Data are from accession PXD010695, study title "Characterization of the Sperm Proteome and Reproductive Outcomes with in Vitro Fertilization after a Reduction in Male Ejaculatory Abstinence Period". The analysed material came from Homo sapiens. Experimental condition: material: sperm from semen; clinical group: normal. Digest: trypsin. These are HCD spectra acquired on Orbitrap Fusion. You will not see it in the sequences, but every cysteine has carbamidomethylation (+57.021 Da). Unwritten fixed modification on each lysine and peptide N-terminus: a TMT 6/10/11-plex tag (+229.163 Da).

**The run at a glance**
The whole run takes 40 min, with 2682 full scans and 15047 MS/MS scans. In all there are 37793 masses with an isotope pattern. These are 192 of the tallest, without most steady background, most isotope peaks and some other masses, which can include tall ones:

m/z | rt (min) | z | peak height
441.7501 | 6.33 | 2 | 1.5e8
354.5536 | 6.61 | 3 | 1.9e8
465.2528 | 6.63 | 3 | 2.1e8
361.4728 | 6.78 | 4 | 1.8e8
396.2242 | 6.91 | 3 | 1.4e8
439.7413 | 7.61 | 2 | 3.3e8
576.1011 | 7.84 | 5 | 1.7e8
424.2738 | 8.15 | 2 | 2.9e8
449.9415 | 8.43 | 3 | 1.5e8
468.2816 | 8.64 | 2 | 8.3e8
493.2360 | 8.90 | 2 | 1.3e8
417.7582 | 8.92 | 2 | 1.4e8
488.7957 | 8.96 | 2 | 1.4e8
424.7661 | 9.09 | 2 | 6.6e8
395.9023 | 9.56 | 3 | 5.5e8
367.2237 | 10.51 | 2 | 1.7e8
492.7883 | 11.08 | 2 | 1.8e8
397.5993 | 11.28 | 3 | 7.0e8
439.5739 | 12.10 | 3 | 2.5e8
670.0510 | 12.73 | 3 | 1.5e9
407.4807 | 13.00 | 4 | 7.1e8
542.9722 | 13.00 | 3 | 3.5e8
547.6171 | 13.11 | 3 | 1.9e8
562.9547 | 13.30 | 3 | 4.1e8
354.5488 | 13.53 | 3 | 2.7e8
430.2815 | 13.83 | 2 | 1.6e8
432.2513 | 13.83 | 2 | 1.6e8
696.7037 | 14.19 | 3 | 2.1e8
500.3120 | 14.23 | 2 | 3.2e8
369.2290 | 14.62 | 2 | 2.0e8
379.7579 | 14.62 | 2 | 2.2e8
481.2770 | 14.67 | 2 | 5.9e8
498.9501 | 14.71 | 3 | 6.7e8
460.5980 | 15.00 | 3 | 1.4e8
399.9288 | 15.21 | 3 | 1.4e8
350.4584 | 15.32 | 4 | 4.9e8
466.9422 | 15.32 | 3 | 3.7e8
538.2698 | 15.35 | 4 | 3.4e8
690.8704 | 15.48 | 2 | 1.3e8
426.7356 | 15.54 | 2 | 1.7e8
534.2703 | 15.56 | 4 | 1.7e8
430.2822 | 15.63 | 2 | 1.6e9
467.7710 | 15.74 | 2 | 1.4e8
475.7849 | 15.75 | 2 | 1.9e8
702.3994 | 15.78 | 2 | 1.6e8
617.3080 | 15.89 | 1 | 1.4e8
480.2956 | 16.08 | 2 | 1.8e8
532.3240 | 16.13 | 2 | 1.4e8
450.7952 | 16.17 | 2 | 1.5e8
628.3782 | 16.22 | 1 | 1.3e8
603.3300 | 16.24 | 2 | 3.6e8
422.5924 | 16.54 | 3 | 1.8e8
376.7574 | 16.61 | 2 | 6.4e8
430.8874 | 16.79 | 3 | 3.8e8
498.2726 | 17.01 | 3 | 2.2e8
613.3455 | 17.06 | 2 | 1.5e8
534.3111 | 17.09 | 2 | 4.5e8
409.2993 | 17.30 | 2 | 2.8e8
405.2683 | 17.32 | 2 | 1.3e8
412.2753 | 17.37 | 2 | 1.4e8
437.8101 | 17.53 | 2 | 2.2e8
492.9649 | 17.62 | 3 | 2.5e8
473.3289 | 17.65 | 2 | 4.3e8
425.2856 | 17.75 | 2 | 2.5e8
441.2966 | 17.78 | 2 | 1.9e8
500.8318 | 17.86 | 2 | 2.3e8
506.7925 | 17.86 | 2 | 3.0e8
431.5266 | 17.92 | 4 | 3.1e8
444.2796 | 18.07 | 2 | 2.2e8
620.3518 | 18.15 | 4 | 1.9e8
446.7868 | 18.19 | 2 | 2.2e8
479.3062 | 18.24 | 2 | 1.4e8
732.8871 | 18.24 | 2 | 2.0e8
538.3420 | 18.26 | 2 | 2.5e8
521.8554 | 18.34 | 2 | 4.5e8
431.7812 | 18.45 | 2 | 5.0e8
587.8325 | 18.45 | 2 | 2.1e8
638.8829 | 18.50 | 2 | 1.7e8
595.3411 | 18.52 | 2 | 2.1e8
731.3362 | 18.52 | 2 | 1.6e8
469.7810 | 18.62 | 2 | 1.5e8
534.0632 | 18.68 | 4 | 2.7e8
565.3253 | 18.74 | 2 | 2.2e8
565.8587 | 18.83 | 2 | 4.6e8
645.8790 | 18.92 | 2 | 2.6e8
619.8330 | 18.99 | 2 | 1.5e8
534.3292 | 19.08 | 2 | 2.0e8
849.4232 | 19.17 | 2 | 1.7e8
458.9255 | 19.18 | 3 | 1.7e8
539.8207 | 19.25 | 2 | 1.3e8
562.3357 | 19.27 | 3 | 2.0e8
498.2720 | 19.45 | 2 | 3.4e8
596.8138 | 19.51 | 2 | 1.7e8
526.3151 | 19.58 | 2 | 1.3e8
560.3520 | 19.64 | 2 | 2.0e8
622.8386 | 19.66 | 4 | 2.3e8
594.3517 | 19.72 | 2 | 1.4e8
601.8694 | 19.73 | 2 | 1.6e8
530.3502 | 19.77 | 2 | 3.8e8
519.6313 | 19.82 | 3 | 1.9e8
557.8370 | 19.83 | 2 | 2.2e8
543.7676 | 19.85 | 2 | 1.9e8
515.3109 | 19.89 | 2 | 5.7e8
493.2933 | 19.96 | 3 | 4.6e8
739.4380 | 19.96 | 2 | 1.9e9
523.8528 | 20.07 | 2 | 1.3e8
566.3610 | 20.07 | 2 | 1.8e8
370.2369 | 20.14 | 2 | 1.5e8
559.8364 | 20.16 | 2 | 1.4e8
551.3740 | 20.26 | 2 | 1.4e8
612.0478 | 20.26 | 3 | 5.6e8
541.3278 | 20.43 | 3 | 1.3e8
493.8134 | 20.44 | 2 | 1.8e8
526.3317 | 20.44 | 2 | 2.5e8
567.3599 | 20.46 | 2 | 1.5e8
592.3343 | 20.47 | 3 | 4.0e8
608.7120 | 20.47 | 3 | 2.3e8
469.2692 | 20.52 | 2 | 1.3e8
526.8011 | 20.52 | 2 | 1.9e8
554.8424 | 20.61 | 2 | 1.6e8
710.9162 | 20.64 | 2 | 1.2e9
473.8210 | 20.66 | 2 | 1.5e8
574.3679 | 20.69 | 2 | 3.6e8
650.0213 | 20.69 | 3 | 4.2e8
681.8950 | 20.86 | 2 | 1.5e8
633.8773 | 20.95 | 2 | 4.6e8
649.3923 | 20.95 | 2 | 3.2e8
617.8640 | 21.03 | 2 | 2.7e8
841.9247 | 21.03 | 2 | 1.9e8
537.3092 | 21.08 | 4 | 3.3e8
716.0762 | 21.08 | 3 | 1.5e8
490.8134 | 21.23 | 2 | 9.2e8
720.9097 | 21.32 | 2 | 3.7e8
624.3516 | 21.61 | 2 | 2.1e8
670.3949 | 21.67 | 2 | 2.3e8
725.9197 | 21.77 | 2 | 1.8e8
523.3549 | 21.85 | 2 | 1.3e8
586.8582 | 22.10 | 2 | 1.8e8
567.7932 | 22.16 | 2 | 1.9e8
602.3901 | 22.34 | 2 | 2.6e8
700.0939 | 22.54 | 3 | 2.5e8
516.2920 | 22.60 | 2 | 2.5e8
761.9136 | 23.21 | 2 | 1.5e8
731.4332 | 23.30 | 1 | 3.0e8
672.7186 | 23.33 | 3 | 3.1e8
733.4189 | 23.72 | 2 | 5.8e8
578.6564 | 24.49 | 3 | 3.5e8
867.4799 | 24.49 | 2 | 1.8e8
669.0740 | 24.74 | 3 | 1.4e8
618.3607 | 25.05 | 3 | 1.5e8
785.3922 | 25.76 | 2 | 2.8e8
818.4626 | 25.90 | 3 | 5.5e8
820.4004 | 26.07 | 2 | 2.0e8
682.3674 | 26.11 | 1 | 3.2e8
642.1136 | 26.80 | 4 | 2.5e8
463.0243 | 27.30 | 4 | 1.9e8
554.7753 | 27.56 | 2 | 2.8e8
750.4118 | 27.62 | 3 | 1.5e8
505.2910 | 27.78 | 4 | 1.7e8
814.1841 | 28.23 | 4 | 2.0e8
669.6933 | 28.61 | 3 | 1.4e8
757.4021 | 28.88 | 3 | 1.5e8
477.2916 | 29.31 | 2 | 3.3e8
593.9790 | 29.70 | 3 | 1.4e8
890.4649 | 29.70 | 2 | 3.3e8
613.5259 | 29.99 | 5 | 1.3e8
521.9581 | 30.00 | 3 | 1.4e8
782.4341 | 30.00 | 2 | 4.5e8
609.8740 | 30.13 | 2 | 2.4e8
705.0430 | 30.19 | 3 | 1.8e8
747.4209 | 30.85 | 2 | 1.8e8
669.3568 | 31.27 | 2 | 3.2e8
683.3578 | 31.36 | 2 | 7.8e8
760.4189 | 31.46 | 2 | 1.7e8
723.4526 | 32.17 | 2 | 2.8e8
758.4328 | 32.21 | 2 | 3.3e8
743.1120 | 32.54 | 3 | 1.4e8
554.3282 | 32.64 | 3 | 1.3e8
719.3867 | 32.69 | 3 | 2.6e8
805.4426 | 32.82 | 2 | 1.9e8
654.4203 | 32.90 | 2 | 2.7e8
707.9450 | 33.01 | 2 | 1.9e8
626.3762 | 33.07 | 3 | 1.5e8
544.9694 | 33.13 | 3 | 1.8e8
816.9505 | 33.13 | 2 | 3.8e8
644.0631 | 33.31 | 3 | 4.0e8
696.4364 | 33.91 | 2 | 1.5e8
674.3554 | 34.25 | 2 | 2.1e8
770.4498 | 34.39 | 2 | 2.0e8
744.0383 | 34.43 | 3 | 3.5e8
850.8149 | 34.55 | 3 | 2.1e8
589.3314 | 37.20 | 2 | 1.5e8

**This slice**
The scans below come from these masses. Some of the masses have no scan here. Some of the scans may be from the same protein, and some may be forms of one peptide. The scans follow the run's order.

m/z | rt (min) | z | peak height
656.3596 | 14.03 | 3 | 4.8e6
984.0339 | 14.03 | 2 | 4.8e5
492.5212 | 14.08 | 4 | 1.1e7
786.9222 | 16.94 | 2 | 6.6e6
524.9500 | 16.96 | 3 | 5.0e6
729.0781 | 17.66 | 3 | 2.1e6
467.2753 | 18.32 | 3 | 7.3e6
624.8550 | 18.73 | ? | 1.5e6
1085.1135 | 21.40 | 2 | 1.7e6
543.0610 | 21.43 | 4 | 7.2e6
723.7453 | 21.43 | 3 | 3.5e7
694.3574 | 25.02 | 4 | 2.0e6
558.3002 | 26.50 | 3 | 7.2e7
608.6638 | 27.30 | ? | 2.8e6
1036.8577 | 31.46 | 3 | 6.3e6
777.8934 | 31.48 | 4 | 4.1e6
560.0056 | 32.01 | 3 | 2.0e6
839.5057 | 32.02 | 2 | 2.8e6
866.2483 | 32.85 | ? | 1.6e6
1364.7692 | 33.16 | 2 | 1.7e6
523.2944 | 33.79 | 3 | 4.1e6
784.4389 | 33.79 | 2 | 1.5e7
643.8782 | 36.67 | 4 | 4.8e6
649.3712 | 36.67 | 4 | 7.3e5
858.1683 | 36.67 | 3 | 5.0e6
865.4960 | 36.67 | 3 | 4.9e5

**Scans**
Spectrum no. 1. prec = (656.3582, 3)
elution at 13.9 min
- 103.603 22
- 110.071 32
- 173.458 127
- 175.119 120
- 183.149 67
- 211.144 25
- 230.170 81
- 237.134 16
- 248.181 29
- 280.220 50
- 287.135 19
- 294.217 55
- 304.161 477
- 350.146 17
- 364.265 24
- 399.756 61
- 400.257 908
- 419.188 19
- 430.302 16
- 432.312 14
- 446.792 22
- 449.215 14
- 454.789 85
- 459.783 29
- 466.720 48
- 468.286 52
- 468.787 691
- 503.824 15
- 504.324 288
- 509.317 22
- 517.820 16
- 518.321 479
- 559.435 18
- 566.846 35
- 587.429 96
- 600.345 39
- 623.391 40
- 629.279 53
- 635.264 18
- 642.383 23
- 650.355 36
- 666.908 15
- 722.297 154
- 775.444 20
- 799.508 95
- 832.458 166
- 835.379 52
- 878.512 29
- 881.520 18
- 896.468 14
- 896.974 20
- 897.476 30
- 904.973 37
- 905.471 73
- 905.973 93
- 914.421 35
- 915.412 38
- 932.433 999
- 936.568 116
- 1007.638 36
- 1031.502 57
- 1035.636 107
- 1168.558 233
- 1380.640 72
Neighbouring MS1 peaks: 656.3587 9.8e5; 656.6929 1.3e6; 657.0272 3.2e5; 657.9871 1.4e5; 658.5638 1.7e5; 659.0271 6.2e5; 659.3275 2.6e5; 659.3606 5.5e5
Interpretation: KPDHVPISSEDER - 0.99
Interpreted peaks: 110.071 = H immonium | 175.119 = y1 | 183.149 = internal-PI-CO | 211.144 = internal-PI | 230.170 = cleaved tag | 237.134 = internal-HV | 287.135 = y2-NH3 | 294.217 = b1^2+ | 304.161 = y2 | 350.146 = internal-PDH | 400.257 = b3^2+ | 419.188 = y3 | 449.215 = internal-PDHV | 459.783 = b4-H2O^2+ | 466.720 = y8^2+ | 468.787 = b4^2+ | 509.317 = b5-H2O^2+ | 518.321 = b5^2+ | 559.435 = a1 | 566.846 = b6^2+ | 587.429 = b1 | 623.391 = b7^2+ | 629.279 = internal-PISSED | 635.264 = y5 | 650.355 = precursor-H2O^3+ | 666.908 = b8^2+ | 722.297 = y6 | 799.508 = b3 | 832.458 = b11^2+ | 835.379 = y7 | 896.974 = b12^2+ | 897.476 = b12^2+ iso1 | 914.421 = y8-H2O | 915.412 = y8-NH3 | 932.433 = y8 | 936.568 = b4 | 1007.638 = a5 | 1031.502 = y9 | 1035.636 = b5 | 1168.558 = y10 | 1380.640 = y12

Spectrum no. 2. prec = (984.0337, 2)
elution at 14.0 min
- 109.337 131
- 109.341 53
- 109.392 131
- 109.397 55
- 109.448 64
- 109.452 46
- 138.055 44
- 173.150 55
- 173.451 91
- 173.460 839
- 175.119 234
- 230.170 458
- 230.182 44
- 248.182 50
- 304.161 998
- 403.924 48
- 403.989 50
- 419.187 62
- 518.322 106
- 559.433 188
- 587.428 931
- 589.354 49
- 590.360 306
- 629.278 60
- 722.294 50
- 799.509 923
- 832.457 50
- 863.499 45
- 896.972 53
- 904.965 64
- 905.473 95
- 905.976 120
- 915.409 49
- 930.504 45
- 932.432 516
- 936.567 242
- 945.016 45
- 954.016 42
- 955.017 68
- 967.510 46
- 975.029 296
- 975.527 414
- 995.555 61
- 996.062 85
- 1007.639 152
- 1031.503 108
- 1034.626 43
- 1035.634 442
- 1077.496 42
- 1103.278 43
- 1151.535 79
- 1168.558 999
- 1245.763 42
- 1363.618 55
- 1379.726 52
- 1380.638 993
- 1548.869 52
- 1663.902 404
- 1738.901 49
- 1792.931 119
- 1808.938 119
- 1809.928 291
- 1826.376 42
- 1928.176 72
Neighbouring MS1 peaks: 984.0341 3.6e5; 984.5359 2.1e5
The same neutral mass as scan 1, at another charge and at about the same time. Recurring here: that scan's y1, y2, y3, y6, y8, y9, y10 and y12.
Interpretation: KPDHVPISSEDER - 0.99
Interpreted peaks: 175.119 = y1 | 230.170 = cleaved tag | 304.161 = y2 | 419.187 = y3 | 559.433 = a1 | 587.428 = b1 | 629.278 = internal-PISSED | 722.294 = y6 | 799.509 = b3 | 832.457 = b11^2+ | 896.972 = b12^2+ | 915.409 = y8-NH3 | 932.432 = y8 | 936.567 = b4 | 975.029 = precursor-H2O^2+ | 975.527 = precursor-NH3^2+ | 1007.639 = a5 | 1031.503 = y9 | 1035.634 = b5 | 1151.535 = y10-NH3 | 1168.558 = y10 | 1245.763 = b7 | 1363.618 = y12-NH3 | 1380.638 = y12 | 1548.869 = b10 | 1663.902 = b11 | 1792.931 = b12

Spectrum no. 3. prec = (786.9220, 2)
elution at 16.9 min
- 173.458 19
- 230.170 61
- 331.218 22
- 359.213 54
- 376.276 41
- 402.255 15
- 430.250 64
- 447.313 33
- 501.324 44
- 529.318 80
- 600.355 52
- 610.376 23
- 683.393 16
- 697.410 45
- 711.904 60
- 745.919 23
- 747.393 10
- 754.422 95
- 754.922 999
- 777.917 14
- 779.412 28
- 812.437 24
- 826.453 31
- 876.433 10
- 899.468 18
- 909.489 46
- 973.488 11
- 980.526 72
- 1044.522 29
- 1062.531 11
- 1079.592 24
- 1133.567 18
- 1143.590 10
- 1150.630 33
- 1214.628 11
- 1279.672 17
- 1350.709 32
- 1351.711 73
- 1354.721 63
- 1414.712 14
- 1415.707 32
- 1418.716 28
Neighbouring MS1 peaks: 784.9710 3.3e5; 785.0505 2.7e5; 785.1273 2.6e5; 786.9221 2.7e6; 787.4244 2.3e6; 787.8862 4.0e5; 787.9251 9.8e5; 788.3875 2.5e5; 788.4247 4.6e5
Interpretation: EAVAM(+15.99)ESYAK - 0.99
Interpreted peaks: 230.170 = cleaved tag | 331.218 = a1 | 359.213 = b1 | 376.276 = y1 | 402.255 = a2 | 430.250 = b2 | 447.313 = y2 | 501.324 = a3 | 529.318 = b3 | 600.355 = b4 | 610.376 = y3 | 683.393 = b5-CH4SO | 697.410 = y4 | 747.393 = b5 | 754.922 = precursor-CH4SO^2+ | 777.917 = precursor-H2O^2+ | 812.437 = b6-CH4SO | 826.453 = y5 | 876.433 = b6 | 899.468 = b7-CH4SO | 909.489 = y6-CH4SO | 973.488 = y6 | 980.526 = y7-CH4SO | 1044.522 = y7 | 1062.531 = b8-CH4SO | 1079.592 = y8-CH4SO | 1133.567 = b9-CH4SO | 1143.590 = y8 | 1150.630 = y9-CH4SO | 1214.628 = y9

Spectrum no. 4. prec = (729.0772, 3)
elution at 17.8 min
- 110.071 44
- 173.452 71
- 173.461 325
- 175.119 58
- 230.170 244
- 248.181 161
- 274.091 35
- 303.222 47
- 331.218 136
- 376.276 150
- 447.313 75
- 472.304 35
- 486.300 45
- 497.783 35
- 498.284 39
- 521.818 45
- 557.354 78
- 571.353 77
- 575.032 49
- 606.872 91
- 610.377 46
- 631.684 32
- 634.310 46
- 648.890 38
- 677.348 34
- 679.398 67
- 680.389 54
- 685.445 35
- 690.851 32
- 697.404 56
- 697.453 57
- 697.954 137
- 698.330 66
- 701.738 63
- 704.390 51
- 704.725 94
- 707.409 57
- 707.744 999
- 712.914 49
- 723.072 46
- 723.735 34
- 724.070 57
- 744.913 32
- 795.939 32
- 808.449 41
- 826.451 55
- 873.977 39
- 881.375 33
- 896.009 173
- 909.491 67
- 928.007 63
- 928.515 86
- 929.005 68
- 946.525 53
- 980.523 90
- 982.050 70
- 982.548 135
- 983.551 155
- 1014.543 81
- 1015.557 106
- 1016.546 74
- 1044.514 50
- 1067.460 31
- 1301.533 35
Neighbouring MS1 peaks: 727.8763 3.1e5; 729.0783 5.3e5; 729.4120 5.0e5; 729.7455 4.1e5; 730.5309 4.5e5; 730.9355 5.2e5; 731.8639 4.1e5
Relative to scan 3, the neutral mass is about 612.38 Da heavier. Shared peaks include scan 3's y1, y2, y3, y4, y5 and y7.
Interpretation: TPGKEAVAM(+15.99)ESYAK - 0.99
Interpreted peaks: 230.170 = cleaved tag | 303.222 = a1 | 331.218 = b1 | 376.276 = y1 | 447.313 = y2 | 486.300 = b5^2+ | 521.818 = b6^2+ | 571.353 = b7^2+ | 606.872 = b8^2+ | 610.377 = y3 | 679.398 = y4-H2O | 680.389 = b9^2+ | 697.404 = y4 | 707.744 = precursor-CH4SO^3+ | 723.072 = precursor-H2O^3+ | 744.913 = b10^2+ | 826.451 = y5 | 896.009 = y13-CH4SO^2+ | 909.491 = y6-CH4SO | 928.007 = y13^2+ | 928.515 = y13^2+ iso1 | 980.523 = y7-CH4SO | 1044.514 = y7

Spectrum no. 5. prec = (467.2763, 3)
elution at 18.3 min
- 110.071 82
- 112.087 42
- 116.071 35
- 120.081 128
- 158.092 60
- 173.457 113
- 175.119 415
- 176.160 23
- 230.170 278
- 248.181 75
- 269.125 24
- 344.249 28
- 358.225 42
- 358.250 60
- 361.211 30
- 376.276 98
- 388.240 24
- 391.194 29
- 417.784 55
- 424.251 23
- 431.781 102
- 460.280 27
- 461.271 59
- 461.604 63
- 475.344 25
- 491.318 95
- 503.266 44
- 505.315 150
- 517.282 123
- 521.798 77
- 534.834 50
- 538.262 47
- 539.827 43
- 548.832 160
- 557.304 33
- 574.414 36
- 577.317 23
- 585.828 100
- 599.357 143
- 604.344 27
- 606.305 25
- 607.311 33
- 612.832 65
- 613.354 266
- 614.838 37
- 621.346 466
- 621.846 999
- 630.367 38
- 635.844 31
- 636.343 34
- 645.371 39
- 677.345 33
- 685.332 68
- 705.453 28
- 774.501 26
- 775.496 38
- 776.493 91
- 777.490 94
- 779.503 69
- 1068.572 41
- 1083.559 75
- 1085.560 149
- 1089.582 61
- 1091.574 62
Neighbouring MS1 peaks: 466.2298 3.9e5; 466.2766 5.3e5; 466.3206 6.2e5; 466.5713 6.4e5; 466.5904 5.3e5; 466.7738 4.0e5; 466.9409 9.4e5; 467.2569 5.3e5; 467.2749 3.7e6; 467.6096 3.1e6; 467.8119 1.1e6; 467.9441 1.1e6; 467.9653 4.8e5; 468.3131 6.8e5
Interpretation: QKFFSER - 0.99
Interpreted peaks: 112.087 = R-NH3 immonium | 120.081 = F immonium | 158.092 = y1-NH3 | 175.119 = y1 | 230.170 = cleaved tag | 358.225 = b1 | 358.250 = b2^2+ | 391.194 = y3 | 431.781 = b3^2+ | 461.271 = precursor-H2O^3+ | 461.604 = precursor-NH3^3+ | 505.315 = b4^2+ | 521.798 = y6^2+ | 538.262 = y4 | 539.827 = b5-H2O^2+ | 548.832 = b5^2+ | 604.344 = b6-H2O^2+ | 613.354 = b6^2+ | 685.332 = y5

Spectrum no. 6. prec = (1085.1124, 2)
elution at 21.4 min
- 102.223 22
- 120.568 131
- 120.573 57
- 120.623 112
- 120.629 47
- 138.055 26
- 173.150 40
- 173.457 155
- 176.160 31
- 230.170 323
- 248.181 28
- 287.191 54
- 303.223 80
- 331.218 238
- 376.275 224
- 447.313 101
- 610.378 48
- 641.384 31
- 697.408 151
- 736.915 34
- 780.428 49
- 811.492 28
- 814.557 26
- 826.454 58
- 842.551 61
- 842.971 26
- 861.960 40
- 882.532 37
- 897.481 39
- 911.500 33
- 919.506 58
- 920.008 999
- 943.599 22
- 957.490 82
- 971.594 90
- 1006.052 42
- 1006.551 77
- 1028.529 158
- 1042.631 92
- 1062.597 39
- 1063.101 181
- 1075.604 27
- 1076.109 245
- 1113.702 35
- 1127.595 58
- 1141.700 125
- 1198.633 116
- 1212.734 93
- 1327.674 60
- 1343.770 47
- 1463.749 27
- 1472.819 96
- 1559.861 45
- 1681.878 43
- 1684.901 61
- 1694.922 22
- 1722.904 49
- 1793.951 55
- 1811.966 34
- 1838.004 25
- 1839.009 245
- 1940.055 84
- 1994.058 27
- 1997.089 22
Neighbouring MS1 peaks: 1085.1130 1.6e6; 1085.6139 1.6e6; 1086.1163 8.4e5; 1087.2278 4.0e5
Compared with scan 4, the neutral mass is about 16.00 Da lighter. Shared peaks include that scan's b1, y1, y2, y3, y4 and y5. Moved by the same mass, divided by the ion's charge: that scan's b10^2+ to 736.915, y7 to 1028.529, y13^2+ to 920.008.
Interpretation: TPGKEAVAMESYAK - 0.99
Interpreted peaks: 230.170 = cleaved tag | 303.223 = a1 | 331.218 = b1 | 376.275 = y1 | 447.313 = y2 | 610.378 = y3 | 641.384 = internal-PGKE | 697.408 = y4 | 736.915 = b10^2+ | 780.428 = b11^2+ | 811.492 = internal-PGKEAV | 814.557 = a4 | 826.454 = y5 | 842.551 = b4 | 842.971 = y11^2+ | 861.960 = b12^2+ | 897.481 = b13^2+ | 911.500 = y13-NH3^2+ | 920.008 = y13^2+ | 943.599 = a5 | 957.490 = y6 | 971.594 = b5 | 1028.529 = y7 | 1042.631 = b6 | 1076.109 = precursor-H2O^2+ | 1113.702 = a7 | 1127.595 = y8 | 1141.700 = b7 | 1198.633 = y9 | 1212.734 = b8 | 1327.674 = y10 | 1343.770 = b9 | 1472.819 = b10 | 1559.861 = b11 | 1694.922 = a12 | 1722.904 = b12 | 1793.951 = b13 | 1839.009 = y13

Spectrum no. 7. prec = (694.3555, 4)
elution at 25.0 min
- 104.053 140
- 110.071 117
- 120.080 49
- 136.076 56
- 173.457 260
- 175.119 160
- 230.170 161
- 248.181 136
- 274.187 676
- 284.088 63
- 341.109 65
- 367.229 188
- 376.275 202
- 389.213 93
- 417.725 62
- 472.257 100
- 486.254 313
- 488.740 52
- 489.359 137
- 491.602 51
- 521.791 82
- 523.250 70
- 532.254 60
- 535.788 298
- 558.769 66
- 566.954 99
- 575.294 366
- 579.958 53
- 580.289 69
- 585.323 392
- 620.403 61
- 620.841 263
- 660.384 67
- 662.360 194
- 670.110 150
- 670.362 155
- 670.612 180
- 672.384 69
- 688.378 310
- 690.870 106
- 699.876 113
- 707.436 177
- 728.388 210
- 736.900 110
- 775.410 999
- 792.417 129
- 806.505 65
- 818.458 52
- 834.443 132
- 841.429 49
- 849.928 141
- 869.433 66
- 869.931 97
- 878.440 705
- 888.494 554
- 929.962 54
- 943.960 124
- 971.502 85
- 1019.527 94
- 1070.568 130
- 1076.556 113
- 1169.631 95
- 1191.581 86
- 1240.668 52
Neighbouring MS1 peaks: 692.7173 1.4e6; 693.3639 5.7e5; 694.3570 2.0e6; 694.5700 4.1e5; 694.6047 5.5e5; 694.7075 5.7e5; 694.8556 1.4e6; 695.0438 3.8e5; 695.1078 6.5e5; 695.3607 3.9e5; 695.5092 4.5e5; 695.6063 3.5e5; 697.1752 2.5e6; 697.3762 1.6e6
Interpretation: HPNQQHVVATGGQDGMLSIWDVR - 0.99
Interpreted peaks: 104.053 = M immonium | 110.071 = H immonium | 175.119 = y1 | 230.170 = cleaved tag | 274.187 = y2 | 367.229 = b1 | 389.213 = y3 | 417.725 = b5^2+ | 486.254 = b6^2+ | 535.788 = b7^2+ | 566.954 = b14^3+ | 575.294 = y4 | 585.323 = b8^2+ | 620.841 = b9^2+ | 662.360 = b10-H2O^2+ | 670.362 = y5-H2O | 688.378 = y5 | 690.870 = b11-H2O^2+ | 699.876 = b11^2+ | 728.388 = b12^2+ | 775.410 = y6 | 792.417 = b13^2+ | 834.443 = b5 | 849.928 = b14^2+ | 869.433 = b15-H2O^2+ | 869.931 = b15-NH3^2+ | 878.440 = b15^2+ | 888.494 = y7 | 943.960 = b16^2+ | 971.502 = b6 | 1019.527 = y8 | 1070.568 = b7 | 1076.556 = y9 | 1169.631 = b8 | 1191.581 = y10 | 1240.668 = b9

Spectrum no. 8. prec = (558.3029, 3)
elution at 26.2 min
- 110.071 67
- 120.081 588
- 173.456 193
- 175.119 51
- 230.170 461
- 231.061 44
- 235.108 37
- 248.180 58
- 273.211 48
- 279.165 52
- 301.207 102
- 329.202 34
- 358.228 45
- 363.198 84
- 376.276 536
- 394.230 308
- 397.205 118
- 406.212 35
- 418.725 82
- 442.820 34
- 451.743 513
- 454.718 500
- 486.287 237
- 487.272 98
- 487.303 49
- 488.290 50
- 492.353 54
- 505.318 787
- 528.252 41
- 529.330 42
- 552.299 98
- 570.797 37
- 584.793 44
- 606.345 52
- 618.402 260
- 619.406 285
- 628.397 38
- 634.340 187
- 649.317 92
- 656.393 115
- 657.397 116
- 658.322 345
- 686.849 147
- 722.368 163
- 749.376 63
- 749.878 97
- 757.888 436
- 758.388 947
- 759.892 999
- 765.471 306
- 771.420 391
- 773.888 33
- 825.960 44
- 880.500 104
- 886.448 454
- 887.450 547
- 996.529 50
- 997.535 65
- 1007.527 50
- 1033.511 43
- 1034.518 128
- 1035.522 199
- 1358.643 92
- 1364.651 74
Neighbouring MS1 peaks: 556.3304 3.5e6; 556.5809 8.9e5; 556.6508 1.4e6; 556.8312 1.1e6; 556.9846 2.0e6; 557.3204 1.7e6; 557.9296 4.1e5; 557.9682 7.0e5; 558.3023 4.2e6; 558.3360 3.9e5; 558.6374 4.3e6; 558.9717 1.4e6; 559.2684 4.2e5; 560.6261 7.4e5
Interpretation: QQYGEGYIEK - 0.99
Interpreted peaks: 230.170 = cleaved tag | 358.228 = b1 | 376.276 = y1 | 486.287 = b2 | 487.303 = y2-H2O | 488.290 = y2-NH3 | 505.318 = y2 | 552.299 = precursor-H2O^3+ | 618.402 = y3 | 1007.527 = y7-NH3

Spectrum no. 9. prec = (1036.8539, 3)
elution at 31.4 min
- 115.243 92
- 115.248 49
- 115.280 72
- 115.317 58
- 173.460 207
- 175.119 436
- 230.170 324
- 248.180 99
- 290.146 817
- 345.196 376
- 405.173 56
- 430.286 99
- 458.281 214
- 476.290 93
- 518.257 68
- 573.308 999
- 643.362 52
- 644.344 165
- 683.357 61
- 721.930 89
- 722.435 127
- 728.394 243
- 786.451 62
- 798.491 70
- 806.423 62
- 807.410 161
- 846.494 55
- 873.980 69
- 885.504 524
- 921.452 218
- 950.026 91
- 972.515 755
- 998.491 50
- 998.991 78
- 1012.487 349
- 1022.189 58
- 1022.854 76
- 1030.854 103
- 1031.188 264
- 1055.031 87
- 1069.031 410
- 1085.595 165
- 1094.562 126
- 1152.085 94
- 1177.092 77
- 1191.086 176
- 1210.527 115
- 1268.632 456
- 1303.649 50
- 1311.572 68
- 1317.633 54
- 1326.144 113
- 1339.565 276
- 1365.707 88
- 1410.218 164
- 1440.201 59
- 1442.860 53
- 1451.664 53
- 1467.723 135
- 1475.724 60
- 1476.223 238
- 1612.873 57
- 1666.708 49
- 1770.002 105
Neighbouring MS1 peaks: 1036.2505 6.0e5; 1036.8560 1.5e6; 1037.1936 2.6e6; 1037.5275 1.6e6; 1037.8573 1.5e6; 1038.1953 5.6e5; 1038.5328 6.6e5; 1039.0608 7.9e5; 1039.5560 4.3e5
Interpretation: DIN(+0.98)AYNCEEPTEKLPFPIIDDR - 0.99
Interpreted peaks: 175.119 = y1 | 230.170 = cleaved tag | 290.146 = y2 | 345.196 = b1 | 405.173 = y3 | 430.286 = a2 | 458.281 = b2 | 518.257 = y4 | 573.308 = b3 | 644.344 = b4 | 721.930 = y10^2+ | 722.435 = y10^2+ iso1 | 728.394 = y6 | 786.451 = y11^2+ | 798.491 = internal-PTEKL | 807.410 = b5 | 885.504 = y13^2+ | 921.452 = b6 | 950.026 = y14^2+ | 972.515 = y8 | 1012.487 = b13^2+ | 1030.854 = precursor-H2O^3+ | 1031.188 = precursor-NH3^3+ | 1069.031 = b14^2+ | 1085.595 = y9 | 1094.562 = y16^2+ | 1191.086 = b16^2+ | 1210.527 = b8 | 1268.632 = y19^2+ | 1311.572 = a9 | 1317.633 = y20-NH3^2+ | 1326.144 = y20^2+ | 1339.565 = b9 | 1410.218 = b20^2+ | 1442.860 = y10 | 1467.723 = b21^2+ | 1666.708 = b12 | 1770.002 = y13

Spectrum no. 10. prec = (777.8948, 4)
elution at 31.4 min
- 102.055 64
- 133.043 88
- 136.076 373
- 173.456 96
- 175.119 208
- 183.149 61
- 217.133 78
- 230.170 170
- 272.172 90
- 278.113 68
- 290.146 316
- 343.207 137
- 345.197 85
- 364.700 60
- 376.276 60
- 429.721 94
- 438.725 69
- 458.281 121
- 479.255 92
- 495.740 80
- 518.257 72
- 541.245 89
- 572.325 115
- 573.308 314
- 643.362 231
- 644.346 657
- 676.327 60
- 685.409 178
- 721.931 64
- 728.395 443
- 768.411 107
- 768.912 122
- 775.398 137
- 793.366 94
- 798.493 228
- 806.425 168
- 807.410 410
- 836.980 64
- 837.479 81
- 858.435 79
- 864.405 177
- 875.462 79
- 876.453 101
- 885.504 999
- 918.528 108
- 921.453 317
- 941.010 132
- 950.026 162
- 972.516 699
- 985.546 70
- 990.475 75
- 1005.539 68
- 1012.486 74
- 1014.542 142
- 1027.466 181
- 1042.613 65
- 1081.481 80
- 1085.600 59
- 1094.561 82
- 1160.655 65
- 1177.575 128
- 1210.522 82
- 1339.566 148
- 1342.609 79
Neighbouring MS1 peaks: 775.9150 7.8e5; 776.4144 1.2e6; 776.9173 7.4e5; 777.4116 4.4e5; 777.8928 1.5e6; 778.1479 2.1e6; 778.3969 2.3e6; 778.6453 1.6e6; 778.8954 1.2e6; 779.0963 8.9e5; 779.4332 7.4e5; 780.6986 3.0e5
The same neutral mass as scan 9, at another charge and at about the same time. The peaks in common include scan 9's y4, y6, y8, y9, y10^2+, y13^2+, y14^2+ and y16^2+.
Interpretation: DIN(+0.98)AYNCEEPTEKLPFPIIDDR - 0.95
Interpreted peaks: 102.055 = E immonium | 133.043 = C(cam) immonium | 136.076 = Y immonium | 175.119 = y1 | 230.170 = cleaved tag | 278.113 = internal-YN | 290.146 = y2 | 345.197 = b1 | 364.700 = y6^2+ | 429.721 = y7-NH3^2+ | 458.281 = b2 | 518.257 = y4 | 573.308 = b3 | 644.346 = b4 | 685.409 = internal-PTEK | 721.931 = y10^2+ | 728.395 = y6 | 798.493 = internal-PTEKL | 807.410 = b5 | 836.980 = y12^2+ | 837.479 = y12^2+ iso1 | 858.435 = y7-NH3 | 875.462 = y7 | 885.504 = y13^2+ | 921.453 = b6 | 950.026 = y14^2+ | 972.516 = y8 | 1005.539 = y15-H2O^2+ | 1012.486 = b13^2+ | 1014.542 = y15^2+ | 1081.481 = b7 | 1085.600 = y9 | 1094.561 = y16^2+ | 1210.522 = b8 | 1339.566 = b9

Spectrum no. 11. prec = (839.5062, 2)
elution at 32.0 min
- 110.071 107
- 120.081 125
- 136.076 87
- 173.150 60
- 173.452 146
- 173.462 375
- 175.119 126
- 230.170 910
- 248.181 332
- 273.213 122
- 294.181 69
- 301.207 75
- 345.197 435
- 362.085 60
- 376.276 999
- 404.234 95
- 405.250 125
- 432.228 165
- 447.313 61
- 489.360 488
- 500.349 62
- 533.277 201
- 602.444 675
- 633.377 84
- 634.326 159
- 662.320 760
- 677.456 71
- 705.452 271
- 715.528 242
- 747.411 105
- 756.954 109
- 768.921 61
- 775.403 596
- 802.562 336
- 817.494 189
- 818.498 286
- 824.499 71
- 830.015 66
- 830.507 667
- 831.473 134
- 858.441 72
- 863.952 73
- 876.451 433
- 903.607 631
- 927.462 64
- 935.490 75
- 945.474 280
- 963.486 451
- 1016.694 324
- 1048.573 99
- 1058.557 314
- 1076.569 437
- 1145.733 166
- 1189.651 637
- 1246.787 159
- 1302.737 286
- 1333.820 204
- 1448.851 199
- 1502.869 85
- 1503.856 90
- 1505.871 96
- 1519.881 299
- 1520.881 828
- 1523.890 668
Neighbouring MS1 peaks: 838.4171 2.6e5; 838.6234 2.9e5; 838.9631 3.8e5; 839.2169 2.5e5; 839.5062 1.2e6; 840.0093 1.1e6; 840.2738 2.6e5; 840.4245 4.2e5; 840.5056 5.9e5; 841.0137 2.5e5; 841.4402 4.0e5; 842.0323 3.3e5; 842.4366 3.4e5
Interpretation: DSTEITSILLK - 0.99
Interpreted peaks: 230.170 = cleaved tag | 345.197 = b1 | 376.276 = y1 | 404.234 = a2 | 432.228 = b2 | 489.360 = y2 | 533.277 = b3 | 602.444 = y3 | 634.326 = a4 | 662.320 = b4 | 715.528 = y4 | 747.411 = a5 | 775.403 = b5 | 802.562 = y5 | 830.507 = precursor-H2O^2+ | 858.441 = b6-H2O | 876.451 = b6 | 903.607 = y6 | 935.490 = a7 | 945.474 = b7-H2O | 963.486 = b7 | 1016.694 = y7 | 1048.573 = a8 | 1058.557 = b8-H2O | 1076.569 = b8 | 1145.733 = y8 | 1189.651 = b9 | 1246.787 = y9 | 1302.737 = b10 | 1333.820 = y10

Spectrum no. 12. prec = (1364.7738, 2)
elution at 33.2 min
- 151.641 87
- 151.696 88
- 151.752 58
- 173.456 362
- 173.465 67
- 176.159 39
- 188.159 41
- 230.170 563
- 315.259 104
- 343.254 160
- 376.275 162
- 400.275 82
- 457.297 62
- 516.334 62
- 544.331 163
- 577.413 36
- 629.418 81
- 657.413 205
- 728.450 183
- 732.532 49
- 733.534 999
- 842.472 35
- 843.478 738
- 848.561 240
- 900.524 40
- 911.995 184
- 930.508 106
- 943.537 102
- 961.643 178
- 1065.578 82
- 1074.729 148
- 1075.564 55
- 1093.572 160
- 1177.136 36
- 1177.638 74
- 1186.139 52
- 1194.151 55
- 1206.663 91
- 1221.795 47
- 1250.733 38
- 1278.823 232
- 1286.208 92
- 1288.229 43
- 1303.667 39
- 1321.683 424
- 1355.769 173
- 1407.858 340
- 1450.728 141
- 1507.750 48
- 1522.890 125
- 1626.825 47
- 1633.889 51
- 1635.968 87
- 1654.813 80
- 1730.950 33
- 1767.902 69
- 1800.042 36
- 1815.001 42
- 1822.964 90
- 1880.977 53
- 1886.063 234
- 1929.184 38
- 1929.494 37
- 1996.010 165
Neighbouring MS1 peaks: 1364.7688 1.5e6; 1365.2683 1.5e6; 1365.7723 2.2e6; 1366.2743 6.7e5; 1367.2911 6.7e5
Interpretation: LGGSLADSYLDEGFLLDKK - 0.99
Interpreted peaks: 230.170 = cleaved tag | 315.259 = a1 | 343.254 = b1 | 376.275 = y1 | 400.275 = b2 | 457.297 = b3 | 516.334 = a4 | 544.331 = b4 | 629.418 = a5 | 657.413 = b5 | 728.450 = b6 | 733.534 = y2 | 843.478 = b7 | 848.561 = y3 | 930.508 = b8 | 943.537 = y12^2+ | 961.643 = y4 | 1065.578 = a9 | 1074.729 = y5 | 1075.564 = b9-H2O | 1093.572 = b9 | 1177.136 = b18^2+ | 1177.638 = b18^2+ iso1 | 1206.663 = b10 | 1221.795 = y6 | 1278.823 = y7 | 1303.667 = b11-H2O | 1321.683 = b11 | 1355.769 = precursor-H2O^2+ | 1407.858 = y8 | 1450.728 = b12 | 1507.750 = b13 | 1522.890 = y9 | 1626.825 = a14 | 1635.968 = y10 | 1654.813 = b14 | 1767.902 = b15 | 1880.977 = b16 | 1886.063 = y12 | 1996.010 = b17

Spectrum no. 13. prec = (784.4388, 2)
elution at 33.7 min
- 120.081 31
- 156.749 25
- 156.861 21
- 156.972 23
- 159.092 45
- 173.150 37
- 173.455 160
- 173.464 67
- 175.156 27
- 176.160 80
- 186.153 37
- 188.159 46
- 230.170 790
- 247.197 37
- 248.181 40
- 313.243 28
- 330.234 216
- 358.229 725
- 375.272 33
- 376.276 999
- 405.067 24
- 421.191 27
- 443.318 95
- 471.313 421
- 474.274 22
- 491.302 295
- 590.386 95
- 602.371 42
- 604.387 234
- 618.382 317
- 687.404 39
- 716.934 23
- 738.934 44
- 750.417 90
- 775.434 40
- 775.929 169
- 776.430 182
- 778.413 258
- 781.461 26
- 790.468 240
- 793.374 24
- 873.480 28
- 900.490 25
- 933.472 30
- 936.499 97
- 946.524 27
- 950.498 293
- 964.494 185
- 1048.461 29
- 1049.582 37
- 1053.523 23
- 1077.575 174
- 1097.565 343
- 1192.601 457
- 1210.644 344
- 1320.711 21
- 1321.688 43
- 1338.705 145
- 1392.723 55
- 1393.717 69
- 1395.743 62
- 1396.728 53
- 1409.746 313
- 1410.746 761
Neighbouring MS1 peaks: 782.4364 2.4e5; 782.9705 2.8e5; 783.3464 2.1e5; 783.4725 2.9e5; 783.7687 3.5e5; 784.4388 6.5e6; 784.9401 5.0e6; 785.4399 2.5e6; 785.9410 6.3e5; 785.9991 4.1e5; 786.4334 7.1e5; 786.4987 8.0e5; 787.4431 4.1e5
Interpretation: QLFCWIDK - 0.50; else QLFCWLDK - 0.50
Interpreted peaks (top candidate): 120.081 = F immonium | 159.092 = W immonium | 230.170 = cleaved tag | 330.234 = a1 | 358.229 = b1 | 376.276 = y1 | 421.191 = internal-LFC | 443.318 = a2 | 471.313 = b2 | 474.274 = y2-NH3 | 491.302 = y2 | 590.386 = a3 | 604.387 = y3 | 618.382 = b3 | 750.417 = a4 | 775.434 = precursor-H2O^2+ | 775.929 = precursor-NH3^2+ | 776.430 = precursor-NH3^2+ iso1 | 778.413 = b4 | 790.468 = y4 | 933.472 = y5-NH3 | 936.499 = a5 | 950.498 = y5 | 964.494 = b5 | 1049.582 = a6 | 1077.575 = b6 | 1097.565 = y6 | 1192.601 = b7 | 1210.644 = y7

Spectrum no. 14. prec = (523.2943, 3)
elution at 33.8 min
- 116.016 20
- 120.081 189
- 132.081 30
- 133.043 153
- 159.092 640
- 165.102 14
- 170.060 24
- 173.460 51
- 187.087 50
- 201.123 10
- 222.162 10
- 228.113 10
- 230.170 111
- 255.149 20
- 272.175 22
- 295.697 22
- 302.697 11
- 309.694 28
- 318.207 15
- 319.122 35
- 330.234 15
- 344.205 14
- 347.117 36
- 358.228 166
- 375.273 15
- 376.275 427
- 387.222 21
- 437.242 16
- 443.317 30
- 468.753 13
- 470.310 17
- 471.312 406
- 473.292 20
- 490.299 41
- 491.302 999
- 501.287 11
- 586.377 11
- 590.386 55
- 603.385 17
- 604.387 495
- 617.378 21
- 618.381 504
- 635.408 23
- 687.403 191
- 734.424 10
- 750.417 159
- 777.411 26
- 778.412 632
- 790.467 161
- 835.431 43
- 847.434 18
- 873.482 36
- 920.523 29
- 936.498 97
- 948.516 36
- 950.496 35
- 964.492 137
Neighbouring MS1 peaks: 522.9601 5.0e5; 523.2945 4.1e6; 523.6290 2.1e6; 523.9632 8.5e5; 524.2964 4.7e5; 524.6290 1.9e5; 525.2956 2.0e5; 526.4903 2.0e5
Interpretation: QLFCWIDK - 0.50; else QLFCWLDK - 0.50
Interpreted peaks (top candidate): 120.081 = F immonium | 133.043 = C(cam) immonium | 159.092 = W immonium | 230.170 = cleaved tag | 302.697 = y3^2+ | 319.122 = internal-CW-CO | 330.234 = a1 | 347.117 = internal-CW | 358.228 = b1 | 376.275 = y1 | 387.222 = y4-NH3^2+ | 443.317 = a2 | 471.312 = b2 | 473.292 = y2-H2O | 491.302 = y2 | 586.377 = y3-H2O | 590.386 = a3 | 604.387 = y3 | 618.381 = b3 | 750.417 = a4 | 778.412 = b4 | 790.467 = y4 | 936.498 = a5 | 950.496 = y5 | 964.492 = b5

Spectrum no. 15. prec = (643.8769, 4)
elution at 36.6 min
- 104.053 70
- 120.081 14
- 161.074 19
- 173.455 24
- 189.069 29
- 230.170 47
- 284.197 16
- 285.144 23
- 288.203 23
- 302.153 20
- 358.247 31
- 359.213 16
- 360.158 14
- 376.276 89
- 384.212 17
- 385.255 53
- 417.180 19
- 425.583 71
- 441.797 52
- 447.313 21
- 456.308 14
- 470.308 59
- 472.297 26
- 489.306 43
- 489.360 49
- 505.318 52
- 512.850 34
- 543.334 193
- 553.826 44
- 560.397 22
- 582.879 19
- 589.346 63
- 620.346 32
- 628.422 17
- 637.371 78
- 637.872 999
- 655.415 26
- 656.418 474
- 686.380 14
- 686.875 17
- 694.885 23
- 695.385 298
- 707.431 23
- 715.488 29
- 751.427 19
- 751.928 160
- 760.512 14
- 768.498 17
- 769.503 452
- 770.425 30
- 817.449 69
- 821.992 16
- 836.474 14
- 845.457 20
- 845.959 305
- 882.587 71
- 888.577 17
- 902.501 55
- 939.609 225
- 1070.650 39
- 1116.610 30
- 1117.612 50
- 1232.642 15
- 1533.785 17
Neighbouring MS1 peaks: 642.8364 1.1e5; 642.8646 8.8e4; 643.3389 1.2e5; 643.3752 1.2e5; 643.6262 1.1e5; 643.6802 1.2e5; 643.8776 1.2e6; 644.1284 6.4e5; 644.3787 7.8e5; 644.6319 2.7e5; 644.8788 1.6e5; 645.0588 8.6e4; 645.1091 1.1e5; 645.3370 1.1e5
Interpretation: ELAILLGMLDPAEKDEK - 0.99
Interpreted peaks: 104.053 = M immonium | 161.074 = internal-GM-CO | 189.069 = internal-GM | 230.170 = cleaved tag | 284.197 = internal-LLG | 302.153 = internal-LGM | 359.213 = b1 | 360.158 = internal-MLD | 376.276 = y1 | 417.180 = internal-GMLD | 425.583 = y7^3+ | 472.297 = b2 | 489.306 = y4^2+ | 505.318 = y2 | 543.334 = b3 | 553.826 = y5^2+ | 589.346 = y6^2+ | 620.346 = y3 | 628.422 = a4 | 637.872 = y7^2+ | 656.418 = b4 | 686.380 = y8-H2O^2+ | 686.875 = y8-NH3^2+ | 695.385 = y8^2+ | 751.928 = y9^2+ | 769.503 = b5 | 770.425 = internal-PAEKD | 817.449 = y10^2+ | 845.959 = y11^2+ | 882.587 = b6 | 902.501 = y12^2+ | 939.609 = b7 | 1070.650 = b8

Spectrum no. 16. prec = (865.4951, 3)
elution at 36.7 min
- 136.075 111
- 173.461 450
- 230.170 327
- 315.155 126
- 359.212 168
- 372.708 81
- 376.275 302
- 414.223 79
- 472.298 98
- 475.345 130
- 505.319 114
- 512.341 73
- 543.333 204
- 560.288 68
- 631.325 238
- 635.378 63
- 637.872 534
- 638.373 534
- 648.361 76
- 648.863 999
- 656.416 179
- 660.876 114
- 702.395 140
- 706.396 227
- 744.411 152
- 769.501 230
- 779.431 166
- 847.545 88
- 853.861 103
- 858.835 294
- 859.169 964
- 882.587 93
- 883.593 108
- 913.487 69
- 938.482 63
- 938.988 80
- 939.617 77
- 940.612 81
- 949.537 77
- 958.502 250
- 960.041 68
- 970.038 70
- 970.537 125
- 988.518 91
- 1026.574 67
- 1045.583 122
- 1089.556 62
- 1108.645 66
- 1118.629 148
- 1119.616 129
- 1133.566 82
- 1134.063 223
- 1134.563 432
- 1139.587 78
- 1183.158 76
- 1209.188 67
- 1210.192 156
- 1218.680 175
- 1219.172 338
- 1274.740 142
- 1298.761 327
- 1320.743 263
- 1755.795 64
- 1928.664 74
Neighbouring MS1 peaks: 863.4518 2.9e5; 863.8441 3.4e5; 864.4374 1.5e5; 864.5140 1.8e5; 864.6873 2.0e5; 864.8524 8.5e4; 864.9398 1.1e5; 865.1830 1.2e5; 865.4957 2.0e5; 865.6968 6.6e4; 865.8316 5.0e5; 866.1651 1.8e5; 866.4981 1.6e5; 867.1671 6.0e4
Relative to scan 15, the neutral mass is about 21.98 Da heavier. Recurring here: that scan's b3, b4, b5, b6, b7, y1, y2 and y7^2+. Shifted by that mass, divided by the ion's charge: that scan's y12^2+ to 913.487.
Interpretation: ELAILLGMLDPAEKDEK with a sodium ion in place of a proton (+21.982 Da); the site is not settled - 0.90
Interpreted peaks: 230.170 = cleaved tag | 359.212 = b1 | 376.275 = y1 | 472.298 = b2 | 505.319 = y2 | 543.333 = b3 | 637.872 = y7^2+ | 638.373 = y7^2+ iso1 | 656.416 = b4 | 769.501 = b5 | 882.587 = b6 | 913.487 = y12^2+ | 939.617 = b7 | 940.612 = b7 iso1 | 970.038 = y13^2+ | 970.537 = y13^2+ iso1 | 1026.574 = y14^2+ | 1045.583 = b15^2+ | 1118.629 = y16^2+ | 1274.740 = y7 | 1320.743 = b10

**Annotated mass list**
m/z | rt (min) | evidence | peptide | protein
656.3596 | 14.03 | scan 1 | KPDHVPISSEDER | UBA6
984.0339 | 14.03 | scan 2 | KPDHVPISSEDER | UBA6
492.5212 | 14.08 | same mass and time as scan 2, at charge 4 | KPDHVPISSEDER | UBA6
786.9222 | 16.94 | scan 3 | EAVAM(+15.99)ESYAK | CCT2
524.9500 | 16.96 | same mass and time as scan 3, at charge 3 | EAVAM(+15.99)ESYAK | CCT2
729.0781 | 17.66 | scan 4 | TPGKEAVAM(+15.99)ESYAK | CCT2
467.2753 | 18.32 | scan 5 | QKFFSER | RPS6KA3 (or a close relative)
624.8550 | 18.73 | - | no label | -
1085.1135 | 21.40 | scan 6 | TPGKEAVAMESYAK | CCT2
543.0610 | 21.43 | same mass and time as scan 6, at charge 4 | TPGKEAVAMESYAK | CCT2
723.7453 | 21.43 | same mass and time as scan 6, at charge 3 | TPGKEAVAMESYAK | CCT2
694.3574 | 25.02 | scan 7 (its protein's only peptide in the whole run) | HPNQQHVVATGGQDGMLSIWDVR | NUP43 (rests on one peptide)
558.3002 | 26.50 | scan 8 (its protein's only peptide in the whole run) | QQYGEGYIEK | DHRS9 (rests on one peptide)
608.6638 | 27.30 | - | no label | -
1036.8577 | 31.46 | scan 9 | DIN(+0.98)AYNCEEPTEKLPFPIIDDR | PRDX6
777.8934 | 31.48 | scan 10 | DIN(+0.98)AYNCEEPTEKLPFPIIDDR | PRDX6
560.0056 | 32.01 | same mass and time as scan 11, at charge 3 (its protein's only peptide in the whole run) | DSTEITSILLK | HACE1 (rests on one peptide)
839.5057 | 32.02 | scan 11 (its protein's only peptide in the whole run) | DSTEITSILLK | HACE1 (rests on one peptide)
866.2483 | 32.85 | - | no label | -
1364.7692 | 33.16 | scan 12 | LGGSLADSYLDEGFLLDKK | CCT2
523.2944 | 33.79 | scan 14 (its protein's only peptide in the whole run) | QLFCWIDK (I or L uncertain) | PITPNA (or a close relative) (rests on one peptide)
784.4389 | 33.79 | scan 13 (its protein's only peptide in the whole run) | QLFCWIDK (I or L uncertain) | PITPNA (or a close relative) (rests on one peptide)
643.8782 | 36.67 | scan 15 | ELAILLGMLDPAEKDEK | PRDX6
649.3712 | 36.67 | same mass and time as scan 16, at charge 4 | ELAILLGMLDPAEKDEK, carrying a sodium ion in place of a proton (+21.982 Da) at an undetermined site | PRDX6
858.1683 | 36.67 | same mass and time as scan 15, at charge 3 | ELAILLGMLDPAEKDEK | PRDX6
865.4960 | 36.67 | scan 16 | ELAILLGMLDPAEKDEK with a sodium ion in place of a proton (+21.982 Da) (unlocalised) | PRDX6

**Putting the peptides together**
- Scans 3, 4, 6 and 12: 3 peptides of T-complex protein 1 subunit beta (CCT2, P78371). These scans cover residues 205-223 and 428-441 of its 535 residues.
- Scans 9, 10, 15 and 16: 2 peptides of Peroxiredoxin-6 (PRDX6, P30041). These scans cover residues 85-106 and 109-125 of its 224 residues.